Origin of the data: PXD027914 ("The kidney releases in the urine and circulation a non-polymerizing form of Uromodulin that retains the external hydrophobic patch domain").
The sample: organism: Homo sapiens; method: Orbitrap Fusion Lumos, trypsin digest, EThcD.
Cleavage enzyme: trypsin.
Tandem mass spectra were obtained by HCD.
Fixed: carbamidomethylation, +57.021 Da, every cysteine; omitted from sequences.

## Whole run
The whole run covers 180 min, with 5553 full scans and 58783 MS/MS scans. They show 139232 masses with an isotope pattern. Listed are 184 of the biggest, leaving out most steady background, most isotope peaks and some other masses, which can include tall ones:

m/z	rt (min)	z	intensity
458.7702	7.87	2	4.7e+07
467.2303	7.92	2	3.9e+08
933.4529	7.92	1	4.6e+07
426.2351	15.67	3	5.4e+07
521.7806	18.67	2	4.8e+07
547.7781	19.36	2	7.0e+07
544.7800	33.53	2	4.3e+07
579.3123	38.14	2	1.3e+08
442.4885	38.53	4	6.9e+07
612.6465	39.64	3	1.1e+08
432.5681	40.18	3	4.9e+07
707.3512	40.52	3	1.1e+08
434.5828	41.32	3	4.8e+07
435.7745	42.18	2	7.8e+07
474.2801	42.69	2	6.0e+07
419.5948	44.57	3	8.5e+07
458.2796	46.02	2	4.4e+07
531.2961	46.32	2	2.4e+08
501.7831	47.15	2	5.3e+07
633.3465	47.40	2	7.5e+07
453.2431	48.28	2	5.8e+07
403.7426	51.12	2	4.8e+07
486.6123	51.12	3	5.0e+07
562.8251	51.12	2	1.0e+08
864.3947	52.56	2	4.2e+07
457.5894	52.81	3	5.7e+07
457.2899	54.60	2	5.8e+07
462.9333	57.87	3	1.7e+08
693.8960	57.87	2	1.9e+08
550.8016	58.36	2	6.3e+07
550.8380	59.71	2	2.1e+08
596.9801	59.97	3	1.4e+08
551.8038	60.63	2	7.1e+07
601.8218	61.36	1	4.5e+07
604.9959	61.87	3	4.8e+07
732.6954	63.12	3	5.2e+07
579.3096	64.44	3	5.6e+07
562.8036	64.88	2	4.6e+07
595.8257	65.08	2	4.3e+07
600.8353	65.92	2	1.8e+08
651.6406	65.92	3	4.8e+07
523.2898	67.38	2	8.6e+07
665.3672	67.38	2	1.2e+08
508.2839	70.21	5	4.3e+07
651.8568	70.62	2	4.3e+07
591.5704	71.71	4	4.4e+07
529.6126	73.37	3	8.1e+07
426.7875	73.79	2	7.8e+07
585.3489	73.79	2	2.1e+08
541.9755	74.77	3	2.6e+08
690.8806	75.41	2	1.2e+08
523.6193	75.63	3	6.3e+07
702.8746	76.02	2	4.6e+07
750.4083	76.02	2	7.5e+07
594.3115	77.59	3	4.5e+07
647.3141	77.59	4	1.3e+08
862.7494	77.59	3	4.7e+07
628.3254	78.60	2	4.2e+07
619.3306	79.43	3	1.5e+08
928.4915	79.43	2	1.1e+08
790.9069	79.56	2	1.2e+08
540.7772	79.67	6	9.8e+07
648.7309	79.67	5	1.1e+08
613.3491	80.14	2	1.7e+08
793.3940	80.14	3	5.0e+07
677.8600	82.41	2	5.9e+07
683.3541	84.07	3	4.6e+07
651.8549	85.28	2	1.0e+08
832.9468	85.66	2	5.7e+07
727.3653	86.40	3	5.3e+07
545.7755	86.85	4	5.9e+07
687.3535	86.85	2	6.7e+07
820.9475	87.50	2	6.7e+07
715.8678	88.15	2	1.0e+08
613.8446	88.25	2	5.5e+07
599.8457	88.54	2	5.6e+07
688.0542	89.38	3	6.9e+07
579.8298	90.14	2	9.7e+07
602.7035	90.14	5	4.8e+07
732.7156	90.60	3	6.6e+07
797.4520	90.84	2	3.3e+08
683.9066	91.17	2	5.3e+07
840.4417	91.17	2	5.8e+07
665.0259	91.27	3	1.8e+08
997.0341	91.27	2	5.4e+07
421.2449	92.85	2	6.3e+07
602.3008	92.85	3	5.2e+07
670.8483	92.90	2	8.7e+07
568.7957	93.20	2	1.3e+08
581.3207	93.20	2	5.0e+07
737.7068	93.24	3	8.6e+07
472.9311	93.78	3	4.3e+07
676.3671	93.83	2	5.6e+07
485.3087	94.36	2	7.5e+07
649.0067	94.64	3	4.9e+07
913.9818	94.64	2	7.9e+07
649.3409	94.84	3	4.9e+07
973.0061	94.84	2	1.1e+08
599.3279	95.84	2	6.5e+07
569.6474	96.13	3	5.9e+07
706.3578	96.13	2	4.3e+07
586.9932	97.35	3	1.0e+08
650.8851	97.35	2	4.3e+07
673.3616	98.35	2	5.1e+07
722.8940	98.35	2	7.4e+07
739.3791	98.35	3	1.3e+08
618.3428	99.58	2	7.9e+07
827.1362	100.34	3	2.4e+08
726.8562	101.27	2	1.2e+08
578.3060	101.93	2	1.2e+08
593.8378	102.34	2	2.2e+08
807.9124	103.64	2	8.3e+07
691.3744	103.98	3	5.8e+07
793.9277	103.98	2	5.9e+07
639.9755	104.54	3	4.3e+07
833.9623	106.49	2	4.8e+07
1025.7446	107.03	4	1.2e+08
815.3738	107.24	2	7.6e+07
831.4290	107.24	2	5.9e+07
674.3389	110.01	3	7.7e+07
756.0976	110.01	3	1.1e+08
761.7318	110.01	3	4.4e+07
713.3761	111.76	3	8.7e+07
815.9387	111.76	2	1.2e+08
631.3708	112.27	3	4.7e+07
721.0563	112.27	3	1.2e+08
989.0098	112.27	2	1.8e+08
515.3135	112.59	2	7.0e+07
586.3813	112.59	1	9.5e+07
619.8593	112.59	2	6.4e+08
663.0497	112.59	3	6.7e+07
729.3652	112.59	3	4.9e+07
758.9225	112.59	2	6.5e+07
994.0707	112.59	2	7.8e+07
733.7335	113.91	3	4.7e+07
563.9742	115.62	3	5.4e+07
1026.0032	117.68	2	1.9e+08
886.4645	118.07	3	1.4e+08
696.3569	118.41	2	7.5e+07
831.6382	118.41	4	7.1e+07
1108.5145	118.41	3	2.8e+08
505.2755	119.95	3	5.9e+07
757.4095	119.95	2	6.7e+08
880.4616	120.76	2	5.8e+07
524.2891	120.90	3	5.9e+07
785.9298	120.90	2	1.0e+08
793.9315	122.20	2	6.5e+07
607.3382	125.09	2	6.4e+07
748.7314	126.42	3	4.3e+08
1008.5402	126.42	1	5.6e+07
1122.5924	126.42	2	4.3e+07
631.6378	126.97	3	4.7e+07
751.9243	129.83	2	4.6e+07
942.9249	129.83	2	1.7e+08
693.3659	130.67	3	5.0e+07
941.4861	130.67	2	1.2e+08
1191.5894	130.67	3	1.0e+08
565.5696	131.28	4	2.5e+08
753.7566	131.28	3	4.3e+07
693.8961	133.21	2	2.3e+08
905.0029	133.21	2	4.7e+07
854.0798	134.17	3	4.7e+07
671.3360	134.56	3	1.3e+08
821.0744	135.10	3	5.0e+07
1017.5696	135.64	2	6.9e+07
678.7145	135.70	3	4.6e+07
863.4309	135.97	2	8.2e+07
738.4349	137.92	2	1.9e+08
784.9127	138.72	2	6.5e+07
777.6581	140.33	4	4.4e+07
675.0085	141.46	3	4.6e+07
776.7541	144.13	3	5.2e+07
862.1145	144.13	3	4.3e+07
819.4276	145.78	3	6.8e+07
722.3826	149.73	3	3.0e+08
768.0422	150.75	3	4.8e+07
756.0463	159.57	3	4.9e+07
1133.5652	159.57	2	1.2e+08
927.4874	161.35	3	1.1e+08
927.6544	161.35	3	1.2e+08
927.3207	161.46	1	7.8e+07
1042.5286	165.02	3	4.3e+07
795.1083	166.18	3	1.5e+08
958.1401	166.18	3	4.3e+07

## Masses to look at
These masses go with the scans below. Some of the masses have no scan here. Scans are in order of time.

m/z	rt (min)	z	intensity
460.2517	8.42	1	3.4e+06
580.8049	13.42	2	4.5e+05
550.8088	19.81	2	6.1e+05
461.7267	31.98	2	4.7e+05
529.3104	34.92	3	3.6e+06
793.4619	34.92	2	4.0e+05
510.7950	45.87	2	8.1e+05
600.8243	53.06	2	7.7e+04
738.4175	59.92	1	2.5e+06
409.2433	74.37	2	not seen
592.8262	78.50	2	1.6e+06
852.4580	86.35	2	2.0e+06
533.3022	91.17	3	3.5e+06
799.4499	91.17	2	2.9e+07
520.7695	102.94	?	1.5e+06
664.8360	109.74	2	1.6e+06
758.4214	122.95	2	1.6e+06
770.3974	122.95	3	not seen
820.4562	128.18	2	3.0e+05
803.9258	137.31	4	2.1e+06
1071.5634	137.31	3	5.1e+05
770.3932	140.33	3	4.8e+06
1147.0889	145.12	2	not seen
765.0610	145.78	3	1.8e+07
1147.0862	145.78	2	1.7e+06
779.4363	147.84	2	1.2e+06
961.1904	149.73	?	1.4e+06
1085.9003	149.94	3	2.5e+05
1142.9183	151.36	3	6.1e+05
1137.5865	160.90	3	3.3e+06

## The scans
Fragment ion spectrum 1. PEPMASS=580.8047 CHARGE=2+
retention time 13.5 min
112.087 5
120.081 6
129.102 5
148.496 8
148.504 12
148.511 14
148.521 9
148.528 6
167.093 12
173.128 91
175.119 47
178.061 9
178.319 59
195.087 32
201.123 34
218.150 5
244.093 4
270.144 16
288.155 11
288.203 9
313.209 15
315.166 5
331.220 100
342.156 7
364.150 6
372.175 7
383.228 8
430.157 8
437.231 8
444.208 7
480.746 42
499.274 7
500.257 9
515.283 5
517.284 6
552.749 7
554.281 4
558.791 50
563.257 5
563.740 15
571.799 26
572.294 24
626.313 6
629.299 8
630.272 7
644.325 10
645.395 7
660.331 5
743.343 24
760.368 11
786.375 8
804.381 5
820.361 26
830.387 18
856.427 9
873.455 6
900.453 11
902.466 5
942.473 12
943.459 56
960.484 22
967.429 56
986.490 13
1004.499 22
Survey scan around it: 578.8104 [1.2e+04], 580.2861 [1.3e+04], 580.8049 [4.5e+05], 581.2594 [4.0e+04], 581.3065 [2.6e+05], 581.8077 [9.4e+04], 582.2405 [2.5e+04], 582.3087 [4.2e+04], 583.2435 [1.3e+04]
Interpreted peaks:
175.119 y1 +R
331.220 y2 +R
517.284 y4 +AD
760.368 y6 +NE
873.455 y7 +L
437.231 y7²⁺
960.484 y8 +S
480.746 y8²⁺
201.123 b2 +TV
288.155 b3 +S
515.283 b5 +LN
644.325 b6 +E
830.387 b8 +AD
986.490 b9 +R
313.209 y2-H2O
499.274 y4-H2O
500.257 y4-NH3
629.299 y5-NH3
743.343 y6-NH3
372.175 y6-NH3²⁺
856.427 y7-NH3
942.473 y8-H2O
943.459 y8-NH3
270.144 b3-H2O
383.228 b4-H2O
626.313 b6-H2O
173.128 a2
571.799 parent-H2O²⁺
572.294 parent-NH3²⁺
244.093 NE internal
315.166 SLN internal
430.157 NEAD internal
444.208 SLNE internal
112.087 R-NH3 immonium
Proposed sequence: TVSLNEADRR
Certainty: high, 99%

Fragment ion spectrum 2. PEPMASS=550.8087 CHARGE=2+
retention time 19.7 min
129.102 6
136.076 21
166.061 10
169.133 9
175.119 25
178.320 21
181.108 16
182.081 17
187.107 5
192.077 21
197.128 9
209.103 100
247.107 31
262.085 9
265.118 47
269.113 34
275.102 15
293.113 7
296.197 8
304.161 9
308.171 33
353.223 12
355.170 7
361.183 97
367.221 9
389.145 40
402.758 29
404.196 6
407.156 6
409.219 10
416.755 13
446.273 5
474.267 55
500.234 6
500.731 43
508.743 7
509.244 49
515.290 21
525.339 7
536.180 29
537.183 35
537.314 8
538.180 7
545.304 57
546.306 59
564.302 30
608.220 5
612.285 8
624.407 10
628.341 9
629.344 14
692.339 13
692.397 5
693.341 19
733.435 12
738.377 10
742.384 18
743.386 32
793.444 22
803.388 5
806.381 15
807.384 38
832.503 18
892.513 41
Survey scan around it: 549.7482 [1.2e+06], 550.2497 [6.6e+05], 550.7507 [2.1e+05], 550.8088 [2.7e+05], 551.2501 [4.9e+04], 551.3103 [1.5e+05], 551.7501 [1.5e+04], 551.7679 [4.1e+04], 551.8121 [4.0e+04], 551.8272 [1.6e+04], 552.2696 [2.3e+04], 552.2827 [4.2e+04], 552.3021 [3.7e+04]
Interpreted peaks:
182.081 y1 +Y
269.113 y2 +S
564.302 y5 +PVV
692.397 y6 +K
793.444 y7 +T
892.513 y8 +V
515.290 y9²⁺ +H
209.103 b2 +AH
308.171 b3 +V
409.219 b4 +T
537.314 b5 +K
733.435 b7 +PV
367.221 b7²⁺
832.503 b8 +V
416.755 b8²⁺
181.108 a2
296.197 PVV internal
136.076 Y immonium
Proposed sequence: AHVTKPVVSY
Certainty: high, 99%

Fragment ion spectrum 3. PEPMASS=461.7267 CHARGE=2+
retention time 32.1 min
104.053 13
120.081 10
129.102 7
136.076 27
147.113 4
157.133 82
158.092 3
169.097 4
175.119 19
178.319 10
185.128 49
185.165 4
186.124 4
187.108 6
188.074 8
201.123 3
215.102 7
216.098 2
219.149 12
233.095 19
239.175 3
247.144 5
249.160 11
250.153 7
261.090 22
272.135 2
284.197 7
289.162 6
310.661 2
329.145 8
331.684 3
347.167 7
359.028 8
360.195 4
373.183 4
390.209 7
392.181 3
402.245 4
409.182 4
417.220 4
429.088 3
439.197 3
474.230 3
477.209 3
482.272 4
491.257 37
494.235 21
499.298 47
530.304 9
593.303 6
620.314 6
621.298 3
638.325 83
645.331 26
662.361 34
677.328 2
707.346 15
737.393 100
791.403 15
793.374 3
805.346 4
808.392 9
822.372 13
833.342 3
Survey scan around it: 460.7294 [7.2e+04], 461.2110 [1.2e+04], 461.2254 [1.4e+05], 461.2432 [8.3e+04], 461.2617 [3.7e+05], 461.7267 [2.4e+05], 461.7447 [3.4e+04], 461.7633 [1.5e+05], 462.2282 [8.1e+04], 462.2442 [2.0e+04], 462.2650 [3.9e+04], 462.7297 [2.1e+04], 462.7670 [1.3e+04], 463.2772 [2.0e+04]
Interpreted peaks:
175.119 y1 +R
289.162 y2 +N
402.245 y3 +I
499.298 y4 +P
250.153 y4²⁺
662.361 y5 +Y
331.684 y5²⁺
791.403 y6 +E
261.090 b2 +ME
158.092 y1-NH3
272.135 y2-NH3
482.272 y4-NH3
645.331 y5-NH3
233.095 a2
104.053 M immonium
136.076 Y immonium
Proposed sequence: MEYPINR
Certainty: high, 99%
Looks chimeric with: VDNVFGDR/2 at m/z 461.23, with b2 215.102, b3 329.145, y3 347.167, y4 494.235, y5 593.303, y6 707.346, y7 822.372

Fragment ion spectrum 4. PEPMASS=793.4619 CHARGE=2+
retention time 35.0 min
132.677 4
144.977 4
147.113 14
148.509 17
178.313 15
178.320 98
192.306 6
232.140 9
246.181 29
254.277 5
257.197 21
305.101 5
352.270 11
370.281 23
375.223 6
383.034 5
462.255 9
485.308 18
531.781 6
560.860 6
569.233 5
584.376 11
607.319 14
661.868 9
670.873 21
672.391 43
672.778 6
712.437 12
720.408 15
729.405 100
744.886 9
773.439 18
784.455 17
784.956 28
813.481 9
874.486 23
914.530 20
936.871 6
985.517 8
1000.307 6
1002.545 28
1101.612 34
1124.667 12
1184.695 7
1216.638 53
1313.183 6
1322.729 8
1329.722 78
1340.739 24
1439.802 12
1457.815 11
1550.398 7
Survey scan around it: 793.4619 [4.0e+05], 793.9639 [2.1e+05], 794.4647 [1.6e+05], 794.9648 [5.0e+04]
Interpreted peaks:
147.113 y1 +K
246.181 y2 +V
375.223 y3 +E
462.255 y4 +S
672.391 y6 +PL
773.439 y7 +T
874.486 y8 +T
1002.545 y9 +Q
1101.612 y10 +V
1216.638 y11 +D
1329.722 y12 +I
1457.815 y13 +K
257.197 b2 +KK
370.281 b3 +I
485.308 b4 +D
584.376 b5 +V
712.437 b6 +Q
813.481 b7 +T
914.530 b8 +T
1124.667 b10 +PL
1340.739 b12 +SE
670.873 b12²⁺
1439.802 b13 +V
720.408 b13²⁺
985.517 y9-NH3
352.270 b3-H2O
1322.729 b12-H2O
661.868 b12-H2O²⁺
784.455 parent-H2O²⁺
784.956 parent-H2O²⁺ iso1
Proposed sequence: KKIDVQTTPLSEVK
Certainty: high, 99%

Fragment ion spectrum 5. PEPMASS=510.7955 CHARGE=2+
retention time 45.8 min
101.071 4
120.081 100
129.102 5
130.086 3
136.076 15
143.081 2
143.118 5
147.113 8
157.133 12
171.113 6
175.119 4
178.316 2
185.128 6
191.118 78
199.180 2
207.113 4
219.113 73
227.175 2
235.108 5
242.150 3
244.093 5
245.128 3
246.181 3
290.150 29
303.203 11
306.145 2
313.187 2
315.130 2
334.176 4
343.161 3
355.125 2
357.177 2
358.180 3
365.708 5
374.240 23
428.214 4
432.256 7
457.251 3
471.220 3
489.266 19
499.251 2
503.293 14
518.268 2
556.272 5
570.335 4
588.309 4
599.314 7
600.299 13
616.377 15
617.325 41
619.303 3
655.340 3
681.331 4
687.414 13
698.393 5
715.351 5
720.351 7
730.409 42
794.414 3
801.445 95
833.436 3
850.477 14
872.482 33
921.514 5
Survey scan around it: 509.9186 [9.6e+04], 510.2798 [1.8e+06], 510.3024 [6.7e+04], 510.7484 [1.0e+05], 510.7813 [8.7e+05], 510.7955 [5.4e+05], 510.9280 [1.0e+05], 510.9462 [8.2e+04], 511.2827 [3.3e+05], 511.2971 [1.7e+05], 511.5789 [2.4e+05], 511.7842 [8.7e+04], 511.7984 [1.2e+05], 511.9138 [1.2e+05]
Interpreted peaks:
175.119 y1 +R
432.256 y4 +GTV
503.293 y5 +A
616.377 y6 +L
687.414 y7 +A
850.477 y8 +Y
921.514 y9 +A
171.113 b2 +VA
334.176 b3 +Y
143.118 a2
136.076 Y immonium
Proposed sequence: VAYALAGTVR
Certainty: fairly high, 90%

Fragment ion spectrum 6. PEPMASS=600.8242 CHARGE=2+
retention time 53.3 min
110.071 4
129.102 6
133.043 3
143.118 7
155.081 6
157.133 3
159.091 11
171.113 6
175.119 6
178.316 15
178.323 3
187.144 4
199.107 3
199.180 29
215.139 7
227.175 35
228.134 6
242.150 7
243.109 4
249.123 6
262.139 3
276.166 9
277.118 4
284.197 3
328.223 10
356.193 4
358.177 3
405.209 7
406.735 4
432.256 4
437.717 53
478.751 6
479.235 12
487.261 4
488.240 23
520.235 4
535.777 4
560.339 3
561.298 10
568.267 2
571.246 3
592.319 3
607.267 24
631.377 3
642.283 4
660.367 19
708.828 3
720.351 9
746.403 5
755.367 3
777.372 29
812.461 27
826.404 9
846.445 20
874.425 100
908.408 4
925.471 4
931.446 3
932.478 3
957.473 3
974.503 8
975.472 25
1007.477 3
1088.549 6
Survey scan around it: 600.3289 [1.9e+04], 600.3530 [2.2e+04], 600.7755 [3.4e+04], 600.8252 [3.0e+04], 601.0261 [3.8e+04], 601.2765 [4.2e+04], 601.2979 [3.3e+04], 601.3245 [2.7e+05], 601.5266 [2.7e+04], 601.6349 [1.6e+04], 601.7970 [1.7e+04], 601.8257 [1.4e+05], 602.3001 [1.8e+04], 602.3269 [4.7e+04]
Interpreted peaks:
175.119 y1 +R
812.461 y8
406.735 y8²⁺
242.150 b3 +ALG
157.133 a2
592.319 parent-NH3²⁺
Proposed sequence: ALGM(+15.99)PGAEALVR
Certainty: fairly high, 90%

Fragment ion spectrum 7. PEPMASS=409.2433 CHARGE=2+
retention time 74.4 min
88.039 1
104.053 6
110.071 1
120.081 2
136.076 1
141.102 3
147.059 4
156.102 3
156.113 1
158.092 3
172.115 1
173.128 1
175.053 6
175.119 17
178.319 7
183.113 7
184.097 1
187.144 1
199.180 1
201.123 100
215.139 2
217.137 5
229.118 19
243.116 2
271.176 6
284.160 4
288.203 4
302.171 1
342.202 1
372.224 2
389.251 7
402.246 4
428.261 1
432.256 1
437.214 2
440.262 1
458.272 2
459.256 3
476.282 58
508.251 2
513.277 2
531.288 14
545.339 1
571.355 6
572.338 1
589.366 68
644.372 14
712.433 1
Interpreted peaks:
175.119 y1 +R
288.203 y2 +L
389.251 y3 +T
476.282 y4 +S
589.366 y5 +L
229.118 b2 +DL
342.202 b3 +L
158.092 y1-NH3
271.176 y2-NH3
372.224 y3-NH3
458.272 y4-H2O
459.256 y4-NH3
571.355 y5-H2O
572.338 y5-NH3
88.039 a1
201.123 a2
187.144 TL-CO internal
215.139 TL internal
284.160 LST-H2O internal
302.171 LST internal
Proposed sequence: DLLSTLR
Certainty: medium, 75%
Alternative assignments: DLISTLR - very low, 10%; other - very low, 15%

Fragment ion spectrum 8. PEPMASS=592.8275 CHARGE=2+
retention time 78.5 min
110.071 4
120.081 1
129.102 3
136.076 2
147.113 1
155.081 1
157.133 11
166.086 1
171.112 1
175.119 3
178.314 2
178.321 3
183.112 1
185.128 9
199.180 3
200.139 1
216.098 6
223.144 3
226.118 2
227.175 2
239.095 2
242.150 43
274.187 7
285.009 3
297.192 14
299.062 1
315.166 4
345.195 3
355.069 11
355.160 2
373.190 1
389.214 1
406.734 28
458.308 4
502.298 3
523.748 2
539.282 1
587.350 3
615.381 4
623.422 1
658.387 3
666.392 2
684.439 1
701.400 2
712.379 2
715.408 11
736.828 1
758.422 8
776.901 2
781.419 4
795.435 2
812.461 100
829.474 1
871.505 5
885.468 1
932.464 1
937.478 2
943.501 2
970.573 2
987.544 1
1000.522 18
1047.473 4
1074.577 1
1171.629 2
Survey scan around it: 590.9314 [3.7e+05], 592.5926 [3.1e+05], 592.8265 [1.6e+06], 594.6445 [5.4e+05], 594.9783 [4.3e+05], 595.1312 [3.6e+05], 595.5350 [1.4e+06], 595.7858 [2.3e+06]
Compared with scan 6, the neutral mass is about 15.99 Da lighter. Recurring here: that scan's b3, y1, y8 and y8²⁺.
Interpreted peaks:
175.119 y1 +R
274.187 y2 +V
458.308 y4 +AL
587.350 y5 +E
658.387 y6 +A
715.408 y7 +G
812.461 y8 +P
406.734 y8²⁺
943.501 y9 +M
1000.522 y10 +G
185.128 b2 +AL
242.150 b3 +G
373.190 b4 +M
795.435 y8-NH3
157.133 a2
345.195 a4
155.081 PG internal
171.112 LG internal
226.118 PGA internal
355.160 PGAE internal
539.282 PGAEAL internal
Proposed sequence: ALGMPGAEALVR
Certainty: high, 99%
Looks chimeric with: TNVLGPILCAK/2 at m/z 593.34, with y1 147.113, b2 216.098, b3 315.166, y6 701.400, y7 758.422, y8 871.505, y9 970.573

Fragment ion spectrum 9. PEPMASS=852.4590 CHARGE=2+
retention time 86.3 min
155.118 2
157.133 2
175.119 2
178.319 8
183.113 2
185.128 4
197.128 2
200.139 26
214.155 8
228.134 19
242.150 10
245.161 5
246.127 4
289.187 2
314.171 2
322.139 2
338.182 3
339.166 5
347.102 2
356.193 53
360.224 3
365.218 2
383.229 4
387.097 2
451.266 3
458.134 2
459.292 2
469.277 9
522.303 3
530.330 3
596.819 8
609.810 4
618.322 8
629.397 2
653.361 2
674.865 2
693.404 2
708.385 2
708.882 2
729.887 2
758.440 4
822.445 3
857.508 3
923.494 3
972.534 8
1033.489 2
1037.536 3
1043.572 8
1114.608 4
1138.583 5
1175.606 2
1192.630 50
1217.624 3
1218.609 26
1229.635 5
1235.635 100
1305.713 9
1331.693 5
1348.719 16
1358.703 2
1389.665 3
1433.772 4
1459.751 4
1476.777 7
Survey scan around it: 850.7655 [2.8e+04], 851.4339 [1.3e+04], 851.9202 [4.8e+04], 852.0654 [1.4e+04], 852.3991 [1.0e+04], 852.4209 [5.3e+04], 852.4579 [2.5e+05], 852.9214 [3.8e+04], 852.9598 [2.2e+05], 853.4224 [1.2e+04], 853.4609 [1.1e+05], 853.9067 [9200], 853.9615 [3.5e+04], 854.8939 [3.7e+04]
Interpreted peaks: none made
Proposed sequence: none found

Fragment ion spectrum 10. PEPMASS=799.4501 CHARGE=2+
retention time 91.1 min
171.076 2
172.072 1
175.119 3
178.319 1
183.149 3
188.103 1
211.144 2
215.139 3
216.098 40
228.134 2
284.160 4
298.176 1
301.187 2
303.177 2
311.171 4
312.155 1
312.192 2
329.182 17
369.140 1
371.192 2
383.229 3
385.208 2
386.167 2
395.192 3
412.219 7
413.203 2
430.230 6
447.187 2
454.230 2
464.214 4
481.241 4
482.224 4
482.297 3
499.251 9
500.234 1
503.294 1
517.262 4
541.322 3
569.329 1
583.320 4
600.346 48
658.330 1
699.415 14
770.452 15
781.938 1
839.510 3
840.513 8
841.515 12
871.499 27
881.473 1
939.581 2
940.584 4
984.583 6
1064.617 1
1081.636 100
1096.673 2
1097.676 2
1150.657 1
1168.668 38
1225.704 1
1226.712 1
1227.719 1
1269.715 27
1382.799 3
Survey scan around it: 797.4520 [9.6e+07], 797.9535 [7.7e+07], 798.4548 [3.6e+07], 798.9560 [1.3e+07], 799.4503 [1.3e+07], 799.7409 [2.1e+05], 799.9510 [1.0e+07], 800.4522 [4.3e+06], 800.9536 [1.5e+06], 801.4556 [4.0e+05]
Interpreted peaks:
175.119 y1 +R
303.177 y2 +Q
503.294 y4 +SL
600.346 y5 +P
699.415 y6 +V
770.452 y7 +A
871.499 y8 +T
984.583 y9 +I
1081.636 y10 +P
541.322 y10²⁺
1168.668 y11 +S
1269.715 y12 +T
1382.799 y13 +L
216.098 b2 +TN
329.182 b3 +L
430.230 b4 +T
517.262 b5 +S
583.320 y5-NH3
1064.617 y10-NH3
1150.657 y11-H2O
311.171 b3-H2O
312.155 b3-NH3
412.219 b4-H2O
413.203 b4-NH3
499.251 b5-H2O
500.234 b5-NH3
881.473 b9-H2O
188.103 a2
301.187 a3
183.149 PI-CO internal
211.144 PI internal
215.139 LT internal
228.134 NL internal
284.160 VPS internal
298.176 SPI internal
312.192 PIT internal
383.229 PITA internal
482.297 PITAV internal
Proposed sequence: TNLTSPITAVPSLQR
Certainty: high, 99%

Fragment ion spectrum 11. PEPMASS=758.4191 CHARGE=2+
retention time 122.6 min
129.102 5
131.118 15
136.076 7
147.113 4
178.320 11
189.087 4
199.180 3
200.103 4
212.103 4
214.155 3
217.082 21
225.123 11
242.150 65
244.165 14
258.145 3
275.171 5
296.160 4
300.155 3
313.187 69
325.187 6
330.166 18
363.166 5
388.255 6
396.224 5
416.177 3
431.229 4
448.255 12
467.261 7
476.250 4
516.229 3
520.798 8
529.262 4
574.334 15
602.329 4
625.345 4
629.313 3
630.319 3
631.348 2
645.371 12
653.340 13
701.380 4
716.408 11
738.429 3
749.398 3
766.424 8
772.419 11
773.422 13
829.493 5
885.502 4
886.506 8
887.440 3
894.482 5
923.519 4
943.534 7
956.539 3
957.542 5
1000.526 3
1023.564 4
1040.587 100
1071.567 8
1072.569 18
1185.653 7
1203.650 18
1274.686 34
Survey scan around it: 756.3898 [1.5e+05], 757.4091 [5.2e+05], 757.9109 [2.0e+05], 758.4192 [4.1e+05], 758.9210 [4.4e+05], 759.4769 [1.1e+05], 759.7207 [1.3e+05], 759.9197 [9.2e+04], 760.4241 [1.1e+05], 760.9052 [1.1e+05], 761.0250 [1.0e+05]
Interpreted peaks:
147.113 y1 +K
275.171 y2 +Q
388.255 y3 +L
574.334 y4 +W
645.371 y5 +A
716.408 y6 +A
829.493 y7 +L
943.534 y8 +N
1040.587 y9 +P
520.798 y9²⁺
1203.650 y10 +Y
602.329 y10²⁺
1274.686 y11 +A
242.150 b2 +LQ
313.187 b3 +A
476.250 b4 +Y
129.102 y1-H2O
258.145 y2-NH3
1023.564 y9-NH3
225.123 b2-NH3
296.160 b3-NH3
214.155 a2
448.255 a4
200.103 QA internal
212.103 PN internal
325.187 PNL internal
363.166 QAY internal
396.224 PNLA internal
467.261 PNLAA internal
653.340 PNLAAW internal
136.076 Y immonium
Proposed sequence: LQAYPNLAAWLQK
Certainty: high, 99%

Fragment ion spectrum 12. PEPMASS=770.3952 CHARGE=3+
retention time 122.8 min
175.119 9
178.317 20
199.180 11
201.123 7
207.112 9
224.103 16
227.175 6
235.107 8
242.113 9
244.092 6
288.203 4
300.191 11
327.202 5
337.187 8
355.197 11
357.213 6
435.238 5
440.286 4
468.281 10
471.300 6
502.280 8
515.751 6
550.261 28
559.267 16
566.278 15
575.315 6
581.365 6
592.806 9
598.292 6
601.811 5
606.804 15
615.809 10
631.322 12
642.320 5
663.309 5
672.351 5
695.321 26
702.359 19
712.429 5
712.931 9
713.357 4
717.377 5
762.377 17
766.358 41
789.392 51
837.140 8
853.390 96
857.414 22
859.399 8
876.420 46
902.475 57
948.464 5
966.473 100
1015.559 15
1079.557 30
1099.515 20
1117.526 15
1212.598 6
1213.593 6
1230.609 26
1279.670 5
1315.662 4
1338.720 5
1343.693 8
Interpreted peaks:
175.119 y1 +R
288.203 y2 +L
435.238 y3 +M(+15.99)
566.278 y4 +M
695.321 y5 +E
766.358 y6 +A
853.390 y7 +S
966.473 y8 +L
1079.557 y9 +I
1279.670 y11 +SL
717.377 y13²⁺ +PG
235.107 b2 +YA
663.309 b6
762.377 b7 +V
876.420 b8 +N
515.751 b10²⁺ +PG
1117.526 b11 +S
559.267 b11²⁺
1230.609 b12 +L
615.809 b12²⁺
1343.693 b13 +I
672.351 b13²⁺
502.280 y4-CH4SO
631.322 y5-CH4SO
702.359 y6-CH4SO
789.392 y7-CH4SO
902.475 y8-CH4SO
948.464 y8-H2O
1015.559 y9-CH4SO
859.399 b8-NH3
1099.515 b11-H2O
550.261 b11-H2O²⁺
1212.598 b12-H2O
1213.593 b12-NH3
606.804 b12-H2O²⁺
207.112 a2
199.180 LI-CO internal
201.123 SL internal
224.103 PGS-H2O internal
227.175 LI internal
242.113 PGS internal
244.092 DQ internal
355.197 PGSL internal
468.281 PGSLI internal
581.365 PGSLIL internal
Proposed sequence: YAGKDQVNPGSLILSAEMM(+15.99)LR
Certainty: fairly high, 85%
Alternative assignments: YAGQDKVNPGSLILSAEMM(+15.99)LR - very low, 10%; YAGKDQVNPGSLILSAEM(+15.99)MLR - very low, 5%

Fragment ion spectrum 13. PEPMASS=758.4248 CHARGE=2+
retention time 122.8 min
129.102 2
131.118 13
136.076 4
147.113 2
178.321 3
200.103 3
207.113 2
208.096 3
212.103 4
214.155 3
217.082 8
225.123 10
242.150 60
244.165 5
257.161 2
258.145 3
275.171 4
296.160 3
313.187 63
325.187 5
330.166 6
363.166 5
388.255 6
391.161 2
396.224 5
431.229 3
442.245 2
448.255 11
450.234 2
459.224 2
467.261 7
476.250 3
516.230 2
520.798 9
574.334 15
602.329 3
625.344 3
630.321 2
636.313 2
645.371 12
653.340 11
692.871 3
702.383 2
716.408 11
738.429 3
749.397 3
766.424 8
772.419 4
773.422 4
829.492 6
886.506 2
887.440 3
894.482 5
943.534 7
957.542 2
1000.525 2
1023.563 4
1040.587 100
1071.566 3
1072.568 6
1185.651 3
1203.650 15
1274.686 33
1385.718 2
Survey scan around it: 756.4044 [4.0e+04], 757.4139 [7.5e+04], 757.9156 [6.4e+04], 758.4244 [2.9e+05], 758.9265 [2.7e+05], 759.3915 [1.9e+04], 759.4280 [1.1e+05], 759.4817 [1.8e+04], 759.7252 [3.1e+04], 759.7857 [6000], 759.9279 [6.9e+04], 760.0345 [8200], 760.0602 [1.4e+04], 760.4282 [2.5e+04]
Same precursor as scan 11 and at about the same time. The peaks in common include scan 11's y6, y7, y8, y9, y9²⁺, y10, y10²⁺ and y11.
Interpreted peaks:
147.113 y1 +K
275.171 y2 +Q
388.255 y3 +L
574.334 y4 +W
645.371 y5 +A
716.408 y6 +A
829.492 y7 +L
943.534 y8 +N
1040.587 y9 +P
520.798 y9²⁺
1203.650 y10 +Y
602.329 y10²⁺
1274.686 y11 +A
242.150 b2 +LQ
313.187 b3 +A
476.250 b4 +Y
129.102 y1-H2O
257.161 y2-H2O
258.145 y2-NH3
1023.563 y9-NH3
1385.718 y12-NH3
225.123 b2-NH3
296.160 b3-NH3
459.224 b4-NH3
214.155 a2
448.255 a4
200.103 QA internal
212.103 PN internal
325.187 PNL internal
363.166 QAY internal
396.224 PNLA internal
442.245 LAAW internal
467.261 PNLAA internal
653.340 PNLAAW internal
136.076 Y immonium
Proposed sequence: LQAYPNLAAWLQK
Certainty: fairly high, 90%

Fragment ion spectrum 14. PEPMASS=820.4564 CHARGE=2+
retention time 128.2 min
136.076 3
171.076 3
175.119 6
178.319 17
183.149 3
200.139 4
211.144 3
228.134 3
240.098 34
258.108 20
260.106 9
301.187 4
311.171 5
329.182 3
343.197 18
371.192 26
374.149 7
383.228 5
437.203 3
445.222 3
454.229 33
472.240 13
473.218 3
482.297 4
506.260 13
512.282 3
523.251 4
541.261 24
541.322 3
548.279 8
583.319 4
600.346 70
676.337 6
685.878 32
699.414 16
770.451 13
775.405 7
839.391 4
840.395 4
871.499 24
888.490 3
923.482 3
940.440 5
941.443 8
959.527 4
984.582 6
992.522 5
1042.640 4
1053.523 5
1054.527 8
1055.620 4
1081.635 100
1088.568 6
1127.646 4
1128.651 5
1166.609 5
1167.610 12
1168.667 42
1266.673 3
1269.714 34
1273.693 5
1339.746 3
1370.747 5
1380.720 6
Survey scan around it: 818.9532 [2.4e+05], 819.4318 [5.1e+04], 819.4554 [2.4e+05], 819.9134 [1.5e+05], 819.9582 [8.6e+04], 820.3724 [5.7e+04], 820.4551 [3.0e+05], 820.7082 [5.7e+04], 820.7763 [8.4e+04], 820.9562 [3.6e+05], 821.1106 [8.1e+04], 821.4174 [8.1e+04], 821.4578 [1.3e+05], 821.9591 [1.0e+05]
Compared with scan 10, this peptide measures about 42.01 Da heavier. Shared peaks include that scan's y6, y7, y8, y9, y10, y10²⁺, y11 and y12. Shifted by that mass: that scan's b2 to 258.108, b3 to 371.192, b4 to 472.240.
Interpreted peaks:
175.119 y1 +R
600.346 y5
699.414 y6 +V
770.451 y7 +A
871.499 y8 +T
984.582 y9 +I
1081.635 y10 +P
541.322 y10²⁺
1168.667 y11 +S
1269.714 y12 +T
258.108 b2 +(+42.01)-TN
371.192 b3 +L
472.240 b4 +T
583.319 y5-NH3
240.098 b2-H2O
454.229 b4-H2O
541.261 b5-H2O
923.482 b9-H2O
343.197 a3
183.149 PI-CO internal
200.139 NL-CO internal
211.144 PI internal
228.134 NL internal
311.171 NLT-H2O internal
329.182 NLT internal
383.228 PITA internal
482.297 PITAV internal
Proposed sequence: (+42.01)-TNLTSPITAVPSLQR
Certainty: high, 99%

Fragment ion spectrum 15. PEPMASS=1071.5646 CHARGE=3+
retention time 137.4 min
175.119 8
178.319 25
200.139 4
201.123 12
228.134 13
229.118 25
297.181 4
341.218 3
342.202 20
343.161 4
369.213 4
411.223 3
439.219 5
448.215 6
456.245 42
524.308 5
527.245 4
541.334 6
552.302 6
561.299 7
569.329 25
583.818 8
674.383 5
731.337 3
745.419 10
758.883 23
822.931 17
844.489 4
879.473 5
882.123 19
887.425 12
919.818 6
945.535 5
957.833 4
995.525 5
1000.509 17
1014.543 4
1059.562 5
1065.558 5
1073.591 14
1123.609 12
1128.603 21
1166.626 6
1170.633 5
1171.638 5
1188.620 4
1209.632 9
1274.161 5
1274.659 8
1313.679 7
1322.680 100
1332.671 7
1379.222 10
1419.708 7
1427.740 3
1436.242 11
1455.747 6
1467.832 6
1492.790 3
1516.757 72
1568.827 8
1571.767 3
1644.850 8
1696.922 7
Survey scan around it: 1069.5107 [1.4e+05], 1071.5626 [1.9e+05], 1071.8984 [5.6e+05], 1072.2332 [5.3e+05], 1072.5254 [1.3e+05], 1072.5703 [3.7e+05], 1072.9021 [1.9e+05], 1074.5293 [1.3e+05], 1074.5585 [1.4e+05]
Interpreted peaks:
175.119 y1 +R
448.215 y4 +TGD
561.299 y5 +L
674.383 y6 +L
745.419 y7 +A
844.489 y8 +V
945.535 y9 +T
1073.591 y10 +Q
1188.620 y11 +D
1332.671 y13 +GS
1419.708 y14 +S
1516.757 y15 +P
758.883 y15²⁺
1644.850 y16 +K
822.931 y16²⁺
879.473 y17²⁺ +I
1059.562 y21²⁺
1123.609 y22²⁺ +K
1209.632 y24²⁺ +GD
1274.161 y25²⁺ +E
1322.680 y26²⁺ +P
1379.222 y27²⁺ +L
1436.242 y28²⁺ +N
957.833 y28³⁺
1492.790 y29²⁺ +L
995.525 y29³⁺
229.118 b2 +DL
342.202 b3 +L
456.245 b4 +N
569.329 b5 +L
1455.747 b14
1568.827 b15 +I
1696.922 b16 +K
1313.679 y26-H2O²⁺
1427.740 y28-NH3²⁺
439.219 b4-NH3
552.302 b5-NH3
201.123 a2
541.334 a5
1065.558 parent-H2O³⁺
200.139 LN-CO internal
228.134 LN internal
341.218 LLN internal
527.245 PEGDK internal
1274.659 y25²⁺ iso1
Proposed sequence: DLLNLPEGDKGFGVIKPSGSDQTVALLTGDR
Certainty: fairly high, 95%

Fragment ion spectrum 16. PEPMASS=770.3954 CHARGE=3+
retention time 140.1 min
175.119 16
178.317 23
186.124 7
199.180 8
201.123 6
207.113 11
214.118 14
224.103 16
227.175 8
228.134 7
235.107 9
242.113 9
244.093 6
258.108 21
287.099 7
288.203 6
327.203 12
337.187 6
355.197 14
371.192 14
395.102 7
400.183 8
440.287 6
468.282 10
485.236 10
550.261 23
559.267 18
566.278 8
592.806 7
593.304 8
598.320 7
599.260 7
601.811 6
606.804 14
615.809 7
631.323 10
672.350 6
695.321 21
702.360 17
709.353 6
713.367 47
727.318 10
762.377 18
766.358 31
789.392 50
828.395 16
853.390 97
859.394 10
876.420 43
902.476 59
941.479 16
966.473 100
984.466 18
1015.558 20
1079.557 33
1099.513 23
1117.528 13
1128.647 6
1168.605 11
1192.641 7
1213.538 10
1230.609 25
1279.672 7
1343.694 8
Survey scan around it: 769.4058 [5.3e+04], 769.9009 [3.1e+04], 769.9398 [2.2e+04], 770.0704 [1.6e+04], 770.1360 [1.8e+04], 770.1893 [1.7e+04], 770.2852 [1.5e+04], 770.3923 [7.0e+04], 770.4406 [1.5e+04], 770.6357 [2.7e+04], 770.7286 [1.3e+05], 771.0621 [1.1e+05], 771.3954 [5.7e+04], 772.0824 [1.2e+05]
Interpreted peaks:
175.119 y1 +R
288.203 y2 +L
566.278 y4 +MM(+15.99)
695.321 y5 +E
766.358 y6 +A
853.390 y7 +S
966.473 y8 +L
1079.557 y9 +I
1192.641 y10 +L
1279.672 y11 +S
235.107 b2 +YA
762.377 b7
876.420 b8 +N
1117.528 b11 +PGS
559.267 b11²⁺
1230.609 b12 +L
615.809 b12²⁺
1343.694 b13 +I
672.350 b13²⁺
631.323 y5-CH4SO
702.360 y6-CH4SO
789.392 y7-CH4SO
902.476 y8-CH4SO
1015.558 y9-CH4SO
1128.647 y10-CH4SO
859.394 b8-NH3
1099.513 b11-H2O
550.261 b11-H2O²⁺
606.804 b12-H2O²⁺
207.113 a2
186.124 GK internal
199.180 LI-CO internal
201.123 SL internal
214.118 VN internal
224.103 PGS-H2O internal
227.175 LI internal
228.134 QV internal
242.113 PGS internal
244.093 DQ internal
355.197 PGSL internal
468.282 PGSLI internal
Proposed sequence: YAGKDQVNPGSLILSAEMM(+15.99)LR
Certainty: low, 45%
Alternative assignments: YAGKDQVNPGSLILSAEM(+15.99)MLR - low, 40%; YAGQDKVNPGSLILSAEM(+15.99)MLR - very low, 15%

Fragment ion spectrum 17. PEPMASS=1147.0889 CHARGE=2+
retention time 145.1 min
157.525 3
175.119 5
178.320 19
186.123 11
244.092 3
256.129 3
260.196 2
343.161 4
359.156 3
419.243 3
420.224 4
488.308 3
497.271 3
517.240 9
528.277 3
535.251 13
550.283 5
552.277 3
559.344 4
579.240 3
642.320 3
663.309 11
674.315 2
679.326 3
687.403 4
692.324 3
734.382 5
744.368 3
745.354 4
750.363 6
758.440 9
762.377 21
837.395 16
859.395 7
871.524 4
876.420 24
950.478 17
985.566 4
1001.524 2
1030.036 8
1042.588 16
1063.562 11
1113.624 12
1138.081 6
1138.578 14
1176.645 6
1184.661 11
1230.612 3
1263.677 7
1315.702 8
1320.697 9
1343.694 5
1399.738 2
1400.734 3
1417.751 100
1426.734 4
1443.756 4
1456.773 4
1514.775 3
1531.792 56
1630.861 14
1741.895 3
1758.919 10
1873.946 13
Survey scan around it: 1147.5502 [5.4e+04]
Relative to scan 12, the neutral mass is about 16.00 Da lighter. Shared peaks include scan 12's b6, b7, b8, b12, b13 and y1. Moved by the same mass: that scan's y3 to 419.243, y4 to 550.283, y5 to 679.326, y6 to 750.363, y7 to 837.395.
Interpreted peaks:
175.119 y1 +R
419.243 y3 +ML
550.283 y4 +M
679.326 y5 +E
750.363 y6 +A
837.395 y7 +S
950.478 y8 +L
1063.562 y9 +I
1176.645 y10 +L
1263.677 y11 +S
1320.697 y12 +G
1417.751 y13 +P
1531.792 y14 +N
1630.861 y15 +V
1758.919 y16 +Q
1873.946 y17 +D
1001.524 y18²⁺ +K
1030.036 y19²⁺ +G
420.224 b4
535.251 b5 +D
663.309 b6 +Q
762.377 b7 +V
876.420 b8 +N
1230.612 b12
1343.694 b13 +I
1456.773 b14 +L
1399.738 y13-H2O
1400.734 y13-NH3
1514.775 y14-NH3
1741.895 y16-NH3
517.240 b5-H2O
744.368 b7-H2O
745.354 b7-NH3
859.395 b8-NH3
734.382 a7
1315.702 a13
1138.081 parent-H2O²⁺
1138.578 parent-NH3²⁺
186.123 GK internal
244.092 DQ internal
343.161 DQV internal
Proposed sequence: YAGKDQVNPGSLILSAEMMLR
Certainty: high, 99%

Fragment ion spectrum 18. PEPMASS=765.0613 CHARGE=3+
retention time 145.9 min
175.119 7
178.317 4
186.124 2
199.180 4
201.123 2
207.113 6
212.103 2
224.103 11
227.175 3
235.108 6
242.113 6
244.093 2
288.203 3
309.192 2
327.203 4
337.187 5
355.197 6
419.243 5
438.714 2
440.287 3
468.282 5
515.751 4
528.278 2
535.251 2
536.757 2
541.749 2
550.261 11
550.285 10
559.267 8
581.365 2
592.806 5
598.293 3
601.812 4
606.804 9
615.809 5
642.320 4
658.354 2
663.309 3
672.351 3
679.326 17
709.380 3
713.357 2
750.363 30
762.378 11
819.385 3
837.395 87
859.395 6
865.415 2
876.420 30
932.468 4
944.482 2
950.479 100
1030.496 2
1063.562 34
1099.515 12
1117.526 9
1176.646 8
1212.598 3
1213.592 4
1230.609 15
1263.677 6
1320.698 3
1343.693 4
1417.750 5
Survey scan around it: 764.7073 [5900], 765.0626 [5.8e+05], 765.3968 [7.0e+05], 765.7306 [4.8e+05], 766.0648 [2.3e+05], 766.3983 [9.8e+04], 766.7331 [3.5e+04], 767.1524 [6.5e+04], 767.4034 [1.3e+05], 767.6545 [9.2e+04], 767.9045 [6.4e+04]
The same neutral mass as scan 17, at another charge. The peaks in common include that scan's y6, y7, y8, y9, y10, y11, y12 and y13.
Interpreted peaks:
175.119 y1 +R
288.203 y2 +L
419.243 y3 +M
550.285 y4 +M
679.326 y5 +E
750.363 y6 +A
837.395 y7 +S
950.479 y8 +L
1063.562 y9 +I
1176.646 y10 +L
1263.677 y11 +S
1320.698 y12 +G
1417.750 y13 +P
709.380 y13²⁺
235.108 b2 +YA
535.251 b5 +GKD
663.309 b6 +Q
762.378 b7 +V
876.420 b8 +N
438.714 b8²⁺
1030.496 b10 +PG
515.751 b10²⁺
1117.526 b11 +S
559.267 b11²⁺
1230.609 b12 +L
615.809 b12²⁺
1343.693 b13 +I
672.351 b13²⁺
819.385 y7-H2O
932.468 y8-H2O
859.395 b8-NH3
1099.515 b11-H2O
550.261 b11-H2O²⁺
1212.598 b12-H2O
1213.592 b12-NH3
606.804 b12-H2O²⁺
207.113 a2
186.124 GK internal
199.180 LI-CO internal
201.123 SL internal
212.103 NP internal
224.103 PGS-H2O internal
227.175 LI internal
242.113 PGS internal
244.093 DQ internal
355.197 PGSL internal
468.282 PGSLI internal
581.365 PGSLIL internal
Proposed sequence: YAGKDQVNPGSLILSAEMMLR
Certainty: high, 98%

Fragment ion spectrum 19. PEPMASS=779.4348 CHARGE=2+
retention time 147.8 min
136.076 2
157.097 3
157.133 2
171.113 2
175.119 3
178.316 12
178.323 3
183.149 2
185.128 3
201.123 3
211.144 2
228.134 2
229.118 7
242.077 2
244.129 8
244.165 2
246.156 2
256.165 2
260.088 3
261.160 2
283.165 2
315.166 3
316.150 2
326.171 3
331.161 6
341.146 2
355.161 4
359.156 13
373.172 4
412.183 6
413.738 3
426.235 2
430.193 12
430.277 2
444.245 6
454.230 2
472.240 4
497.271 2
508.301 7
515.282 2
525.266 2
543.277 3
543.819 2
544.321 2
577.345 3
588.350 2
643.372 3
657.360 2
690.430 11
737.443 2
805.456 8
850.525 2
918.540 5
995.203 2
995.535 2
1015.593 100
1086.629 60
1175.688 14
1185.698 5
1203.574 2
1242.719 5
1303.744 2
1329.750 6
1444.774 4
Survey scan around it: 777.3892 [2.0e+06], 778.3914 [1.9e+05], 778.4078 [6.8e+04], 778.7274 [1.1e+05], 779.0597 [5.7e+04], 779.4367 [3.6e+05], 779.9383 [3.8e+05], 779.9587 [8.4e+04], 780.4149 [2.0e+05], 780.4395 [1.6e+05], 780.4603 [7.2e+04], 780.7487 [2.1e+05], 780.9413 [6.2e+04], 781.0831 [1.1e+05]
Interpreted peaks:
175.119 y1 +R
246.156 y2 +A
430.277 y4 +AI
577.345 y5 +F
690.430 y6 +L
805.456 y7 +D
918.540 y8 +L
1015.593 y9 +P
508.301 y9²⁺
1086.629 y10 +A
543.819 y10²⁺
1185.698 y11 +V
1242.719 y12 +G
1329.750 y13 +S
1444.774 y14 +D
229.118 b2 +ID
316.150 b3 +S
373.172 b4 +G
472.240 b5 +V
543.277 b6 +A
355.161 b4-H2O
454.230 b5-H2O
525.266 b6-H2O
201.123 a2
444.245 a5
515.282 a6
157.097 GV internal
157.133 AI-CO internal
171.113 VA internal
183.149 PL-CO internal
185.128 AI internal
211.144 PL internal
228.134 GVA internal
242.077 DSG-H2O internal
244.129 SGV internal
256.165 AIA internal
260.088 DSG internal
261.160 LF internal
315.166 SGVA internal
326.171 PLD internal
359.156 DSGV internal
657.360 PLDLFA internal
544.321 y10²⁺ iso1
Proposed sequence: IDSGVAPLDLFAIAR
Certainty: high, 99%

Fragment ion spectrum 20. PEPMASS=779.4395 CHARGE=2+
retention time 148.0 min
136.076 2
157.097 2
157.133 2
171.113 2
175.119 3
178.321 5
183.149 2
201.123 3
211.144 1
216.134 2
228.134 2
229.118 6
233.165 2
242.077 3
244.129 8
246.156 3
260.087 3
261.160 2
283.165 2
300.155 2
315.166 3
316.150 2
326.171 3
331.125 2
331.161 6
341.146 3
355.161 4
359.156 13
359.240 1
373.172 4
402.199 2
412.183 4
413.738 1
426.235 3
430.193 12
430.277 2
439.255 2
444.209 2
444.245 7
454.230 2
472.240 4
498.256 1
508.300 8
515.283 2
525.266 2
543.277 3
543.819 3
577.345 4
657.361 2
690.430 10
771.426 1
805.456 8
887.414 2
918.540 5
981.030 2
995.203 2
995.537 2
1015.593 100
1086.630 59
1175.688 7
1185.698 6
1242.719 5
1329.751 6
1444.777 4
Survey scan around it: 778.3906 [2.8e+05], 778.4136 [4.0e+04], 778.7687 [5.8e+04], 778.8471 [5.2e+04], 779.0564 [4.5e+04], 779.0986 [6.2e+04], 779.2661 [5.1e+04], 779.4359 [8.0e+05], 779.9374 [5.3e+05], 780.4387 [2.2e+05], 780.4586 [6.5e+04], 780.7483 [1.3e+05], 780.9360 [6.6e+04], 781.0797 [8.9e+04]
The same precursor as scan 19 and at about the same time. The peaks in common include scan 19's y9, y9²⁺, y10, y10²⁺, y11, y12, y13 and y14.
Interpreted peaks:
175.119 y1 +R
246.156 y2 +A
359.240 y3 +I
430.277 y4 +A
577.345 y5 +F
690.430 y6 +L
805.456 y7 +D
918.540 y8 +L
1015.593 y9 +P
508.300 y9²⁺
1086.630 y10 +A
543.819 y10²⁺
1185.698 y11 +V
1242.719 y12 +G
1329.751 y13 +S
1444.777 y14 +D
229.118 b2 +ID
316.150 b3 +S
373.172 b4 +G
472.240 b5 +V
543.277 b6 +A
355.161 b4-H2O
454.230 b5-H2O
525.266 b6-H2O
201.123 a2
444.245 a5
515.283 a6
157.097 GV internal
171.113 VA internal
183.149 PL-CO internal
211.144 PL internal
228.134 GVA internal
233.165 LF-CO internal
242.077 DSG-H2O internal
244.129 SGV internal
260.087 DSG internal
261.160 LF internal
315.166 SGVA internal
326.171 PLD internal
359.156 DSGV internal
439.255 PLDL internal
657.361 PLDLFA internal
Proposed sequence: IDSGVAPLDLFAIAR
Certainty: high, 99%

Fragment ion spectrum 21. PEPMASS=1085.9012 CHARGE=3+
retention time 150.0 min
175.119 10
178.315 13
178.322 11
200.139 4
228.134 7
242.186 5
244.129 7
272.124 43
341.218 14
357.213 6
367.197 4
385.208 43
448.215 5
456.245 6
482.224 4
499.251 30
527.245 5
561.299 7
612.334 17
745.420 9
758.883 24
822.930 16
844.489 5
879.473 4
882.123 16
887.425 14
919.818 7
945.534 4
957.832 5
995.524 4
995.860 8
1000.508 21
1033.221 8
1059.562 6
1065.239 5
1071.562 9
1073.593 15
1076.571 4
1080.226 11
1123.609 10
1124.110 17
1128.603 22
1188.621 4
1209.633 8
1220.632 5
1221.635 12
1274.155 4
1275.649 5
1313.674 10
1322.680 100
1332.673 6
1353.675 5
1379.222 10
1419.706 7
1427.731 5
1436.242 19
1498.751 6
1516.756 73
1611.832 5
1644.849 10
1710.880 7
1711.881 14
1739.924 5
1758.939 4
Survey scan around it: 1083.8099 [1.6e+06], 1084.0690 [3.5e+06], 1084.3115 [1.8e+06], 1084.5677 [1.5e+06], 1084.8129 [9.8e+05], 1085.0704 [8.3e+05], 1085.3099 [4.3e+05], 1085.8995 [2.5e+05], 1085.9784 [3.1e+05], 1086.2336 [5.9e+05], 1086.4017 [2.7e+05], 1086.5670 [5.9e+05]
Relative to scan 15, the neutral mass is about 43.01 Da heavier. Recurring here: that scan's y22²⁺, y24²⁺, y25²⁺, y26²⁺, y27²⁺, y28²⁺, y28³⁺ and y29³⁺. Shifted by that mass: scan 15's b2 to 272.124, b3 to 385.208, b4 to 499.251, b5 to 612.334, b14 to 1498.751.
Interpreted peaks:
175.119 y1 +R
448.215 y4 +TGD
561.299 y5 +L
745.420 y7 +AL
844.489 y8 +V
945.534 y9 +T
1073.593 y10 +Q
1188.621 y11 +D
1275.649 y12 +S
1332.673 y13 +G
1419.706 y14 +S
1516.756 y15 +P
758.883 y15²⁺
1644.849 y16 +K
822.930 y16²⁺
879.473 y17²⁺ +I
1059.562 y21²⁺
1123.609 y22²⁺ +K
1209.633 y24²⁺ +GD
1274.155 y25²⁺ +E
1322.680 y26²⁺ +P
1379.222 y27²⁺ +L
1436.242 y28²⁺ +N
957.832 y28³⁺
995.524 y29³⁺ +L
1033.221 y30³⁺ +L
272.124 b2 +(+43.01)-DL
385.208 b3 +L
499.251 b4 +N
612.334 b5 +L
1498.751 b14
1611.832 b15 +I
1739.924 b16 +K
1313.674 y26-H2O²⁺
1427.731 y28-NH3²⁺
367.197 b3-H2O
482.224 b4-NH3
244.129 a2
357.213 a3
1080.226 parent-NH3³⁺
200.139 LN-CO internal
228.134 LN internal
242.186 IK internal
341.218 LLN internal
527.245 PEGDK internal
995.860 y29³⁺ iso1
1124.110 y22²⁺ iso1
Proposed sequence: (+43.01)-DLLNLPEGDKGFGVIKPSGSDQTVALLTGDR
Certainty: medium, 75%
Alternative assignments: other - very low, 25%

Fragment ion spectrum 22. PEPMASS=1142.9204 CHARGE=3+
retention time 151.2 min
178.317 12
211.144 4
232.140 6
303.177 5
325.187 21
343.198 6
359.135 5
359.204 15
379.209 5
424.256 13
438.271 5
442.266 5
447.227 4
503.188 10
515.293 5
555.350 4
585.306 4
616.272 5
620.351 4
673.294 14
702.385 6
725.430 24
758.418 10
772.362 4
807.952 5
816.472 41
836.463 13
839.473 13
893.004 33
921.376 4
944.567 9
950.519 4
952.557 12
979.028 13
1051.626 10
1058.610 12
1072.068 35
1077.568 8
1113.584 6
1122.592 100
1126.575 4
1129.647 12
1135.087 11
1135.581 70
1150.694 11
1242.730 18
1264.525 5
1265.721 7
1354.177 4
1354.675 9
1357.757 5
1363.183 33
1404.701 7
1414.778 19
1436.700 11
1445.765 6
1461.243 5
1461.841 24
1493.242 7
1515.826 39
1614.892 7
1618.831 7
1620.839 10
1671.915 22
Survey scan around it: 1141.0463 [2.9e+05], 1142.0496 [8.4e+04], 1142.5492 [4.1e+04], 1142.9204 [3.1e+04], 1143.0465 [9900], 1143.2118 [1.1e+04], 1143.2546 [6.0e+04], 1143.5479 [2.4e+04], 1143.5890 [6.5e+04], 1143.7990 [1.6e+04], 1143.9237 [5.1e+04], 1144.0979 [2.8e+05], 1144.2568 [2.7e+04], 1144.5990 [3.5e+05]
Interpreted peaks:
359.204 y3 +PSR
515.293 y5 +GV
725.430 y7 +PL
839.473 y8 +N
952.557 y9 +L
1051.626 y10 +V
1150.694 y11 +V
1265.721 y12 +D
1461.841 y14 +PV
1077.568 y21²⁺
1363.183 y26²⁺
1436.700 y27²⁺ +M(+15.99)
1493.242 y28²⁺ +I
343.198 b4
442.266 b5 +V
555.350 b6 +I
702.385 b7 +M(+15.99)
1354.177 y26-H2O²⁺
1354.675 y26-NH3²⁺
1404.701 y27-CH4SO²⁺
1461.243 y28-CH4SO²⁺
325.187 b4-H2O
424.256 b5-H2O
438.271 LNPL internal
447.227 SVIM(+15.99) internal
Proposed sequence: GVVSVIM(+15.99)PVEDMPHDANGTPVDVVLNPLGVPSR
Certainty: fairly high, 90%

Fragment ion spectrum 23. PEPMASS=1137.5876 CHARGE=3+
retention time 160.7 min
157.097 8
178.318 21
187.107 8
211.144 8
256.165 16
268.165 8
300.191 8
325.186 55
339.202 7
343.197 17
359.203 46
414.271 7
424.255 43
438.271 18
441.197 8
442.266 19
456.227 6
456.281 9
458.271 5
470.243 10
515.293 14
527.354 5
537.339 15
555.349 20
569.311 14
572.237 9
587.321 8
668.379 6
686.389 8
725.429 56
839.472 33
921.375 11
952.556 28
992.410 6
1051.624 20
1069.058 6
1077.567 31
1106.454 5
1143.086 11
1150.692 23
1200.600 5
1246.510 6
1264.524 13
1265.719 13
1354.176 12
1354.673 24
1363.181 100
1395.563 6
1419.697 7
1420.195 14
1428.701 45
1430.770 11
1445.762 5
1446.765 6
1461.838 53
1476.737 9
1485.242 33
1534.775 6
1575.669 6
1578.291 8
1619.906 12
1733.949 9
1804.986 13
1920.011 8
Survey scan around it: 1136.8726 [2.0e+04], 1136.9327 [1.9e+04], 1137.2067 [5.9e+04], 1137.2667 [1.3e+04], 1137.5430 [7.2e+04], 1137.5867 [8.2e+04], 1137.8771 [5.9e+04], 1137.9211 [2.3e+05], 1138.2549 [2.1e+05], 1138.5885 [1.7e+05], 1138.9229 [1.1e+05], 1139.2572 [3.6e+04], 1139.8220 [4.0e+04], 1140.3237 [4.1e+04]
Against scan 22, this peptide measures about 16.00 Da lighter. The peaks in common include that scan's y8, y9, y10, y11, y12, y14, y21²⁺ and y26²⁺. Shifted by that mass, divided by the ion's charge: scan 22's b7 to 686.389, y27²⁺ to 1428.701, y28²⁺ to 1485.242.
Interpreted peaks:
359.203 y3 +PSR
458.271 y4 +V
515.293 y5 +G
725.429 y7 +PL
839.472 y8 +N
952.556 y9 +L
1051.624 y10 +V
1150.692 y11 +V
1265.719 y12 +D
1461.838 y14 +PV
1619.906 y16 +GT
1733.949 y17 +N
1804.986 y18 +A
1920.011 y19 +D
1077.567 y21²⁺ +PH
1143.086 y22²⁺ +M
1200.600 y23²⁺ +D
1363.181 y26²⁺ +PVE
1428.701 y27²⁺ +M
1485.242 y28²⁺ +I
1534.775 y29²⁺ +V
1578.291 y30²⁺ +S
157.097 b2 +GV
256.165 b3 +V
343.197 b4 +S
442.266 b5 +V
555.349 b6 +I
686.389 b7 +M
1354.673 b13
1069.058 y21-NH3²⁺
1354.176 y26-H2O²⁺
1419.697 y27-H2O²⁺
1420.195 y27-NH3²⁺
1476.737 y28-NH3²⁺
325.186 b4-H2O
424.255 b5-H2O
537.339 b6-H2O
668.379 b7-H2O
414.271 a5
527.354 a6
187.107 VS internal
211.144 PL internal
268.165 PLG internal
300.191 SVI internal
438.271 LNPL internal
441.197 PVED internal
572.237 PVEDM internal
Proposed sequence: GVVSVIMPVEDMPHDANGTPVDVVLNPLGVPSR
Certainty: high, 99%

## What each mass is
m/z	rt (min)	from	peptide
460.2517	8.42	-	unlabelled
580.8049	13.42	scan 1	TVSLNEADRR
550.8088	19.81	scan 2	AHVTKPVVSY
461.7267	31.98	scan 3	MEYPINR
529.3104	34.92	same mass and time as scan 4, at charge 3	KKIDVQTTPLSEVK
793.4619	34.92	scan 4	KKIDVQTTPLSEVK
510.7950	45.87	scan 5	VAYALAGTVR
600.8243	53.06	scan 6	ALGM(+15.99)PGAEALVR
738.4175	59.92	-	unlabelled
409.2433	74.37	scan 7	DLLSTLR (I or L uncertain)
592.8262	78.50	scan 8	ALGMPGAEALVR
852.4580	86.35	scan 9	unlabelled
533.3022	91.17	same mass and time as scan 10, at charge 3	TNLTSPITAVPSLQR
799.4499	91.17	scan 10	TNLTSPITAVPSLQR
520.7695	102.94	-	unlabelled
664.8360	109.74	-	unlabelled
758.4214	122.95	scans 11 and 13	LQAYPNLAAWLQK
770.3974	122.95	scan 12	YAGKDQVNPGSLILSAEMM(+15.99)LR (site uncertain)
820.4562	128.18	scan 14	(+42.01)-TNLTSPITAVPSLQR
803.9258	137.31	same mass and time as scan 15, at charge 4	DLLNLPEGDKGFGVIKPSGSDQTVALLTGDR
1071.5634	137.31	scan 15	DLLNLPEGDKGFGVIKPSGSDQTVALLTGDR
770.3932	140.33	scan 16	YAGKDQVNPGSLILSAEMM(+15.99)LR (site uncertain)
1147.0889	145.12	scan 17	YAGKDQVNPGSLILSAEMMLR
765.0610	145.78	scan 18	YAGKDQVNPGSLILSAEMMLR
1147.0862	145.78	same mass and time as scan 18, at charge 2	YAGKDQVNPGSLILSAEMMLR
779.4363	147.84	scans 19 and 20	IDSGVAPLDLFAIAR
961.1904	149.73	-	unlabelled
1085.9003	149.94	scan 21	(+43.01)-DLLNLPEGDKGFGVIKPSGSDQTVALLTGDR (uncertain)
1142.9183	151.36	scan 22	GVVSVIM(+15.99)PVEDMPHDANGTPVDVVLNPLGVPSR
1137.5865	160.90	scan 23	GVVSVIMPVEDMPHDANGTPVDVVLNPLGVPSR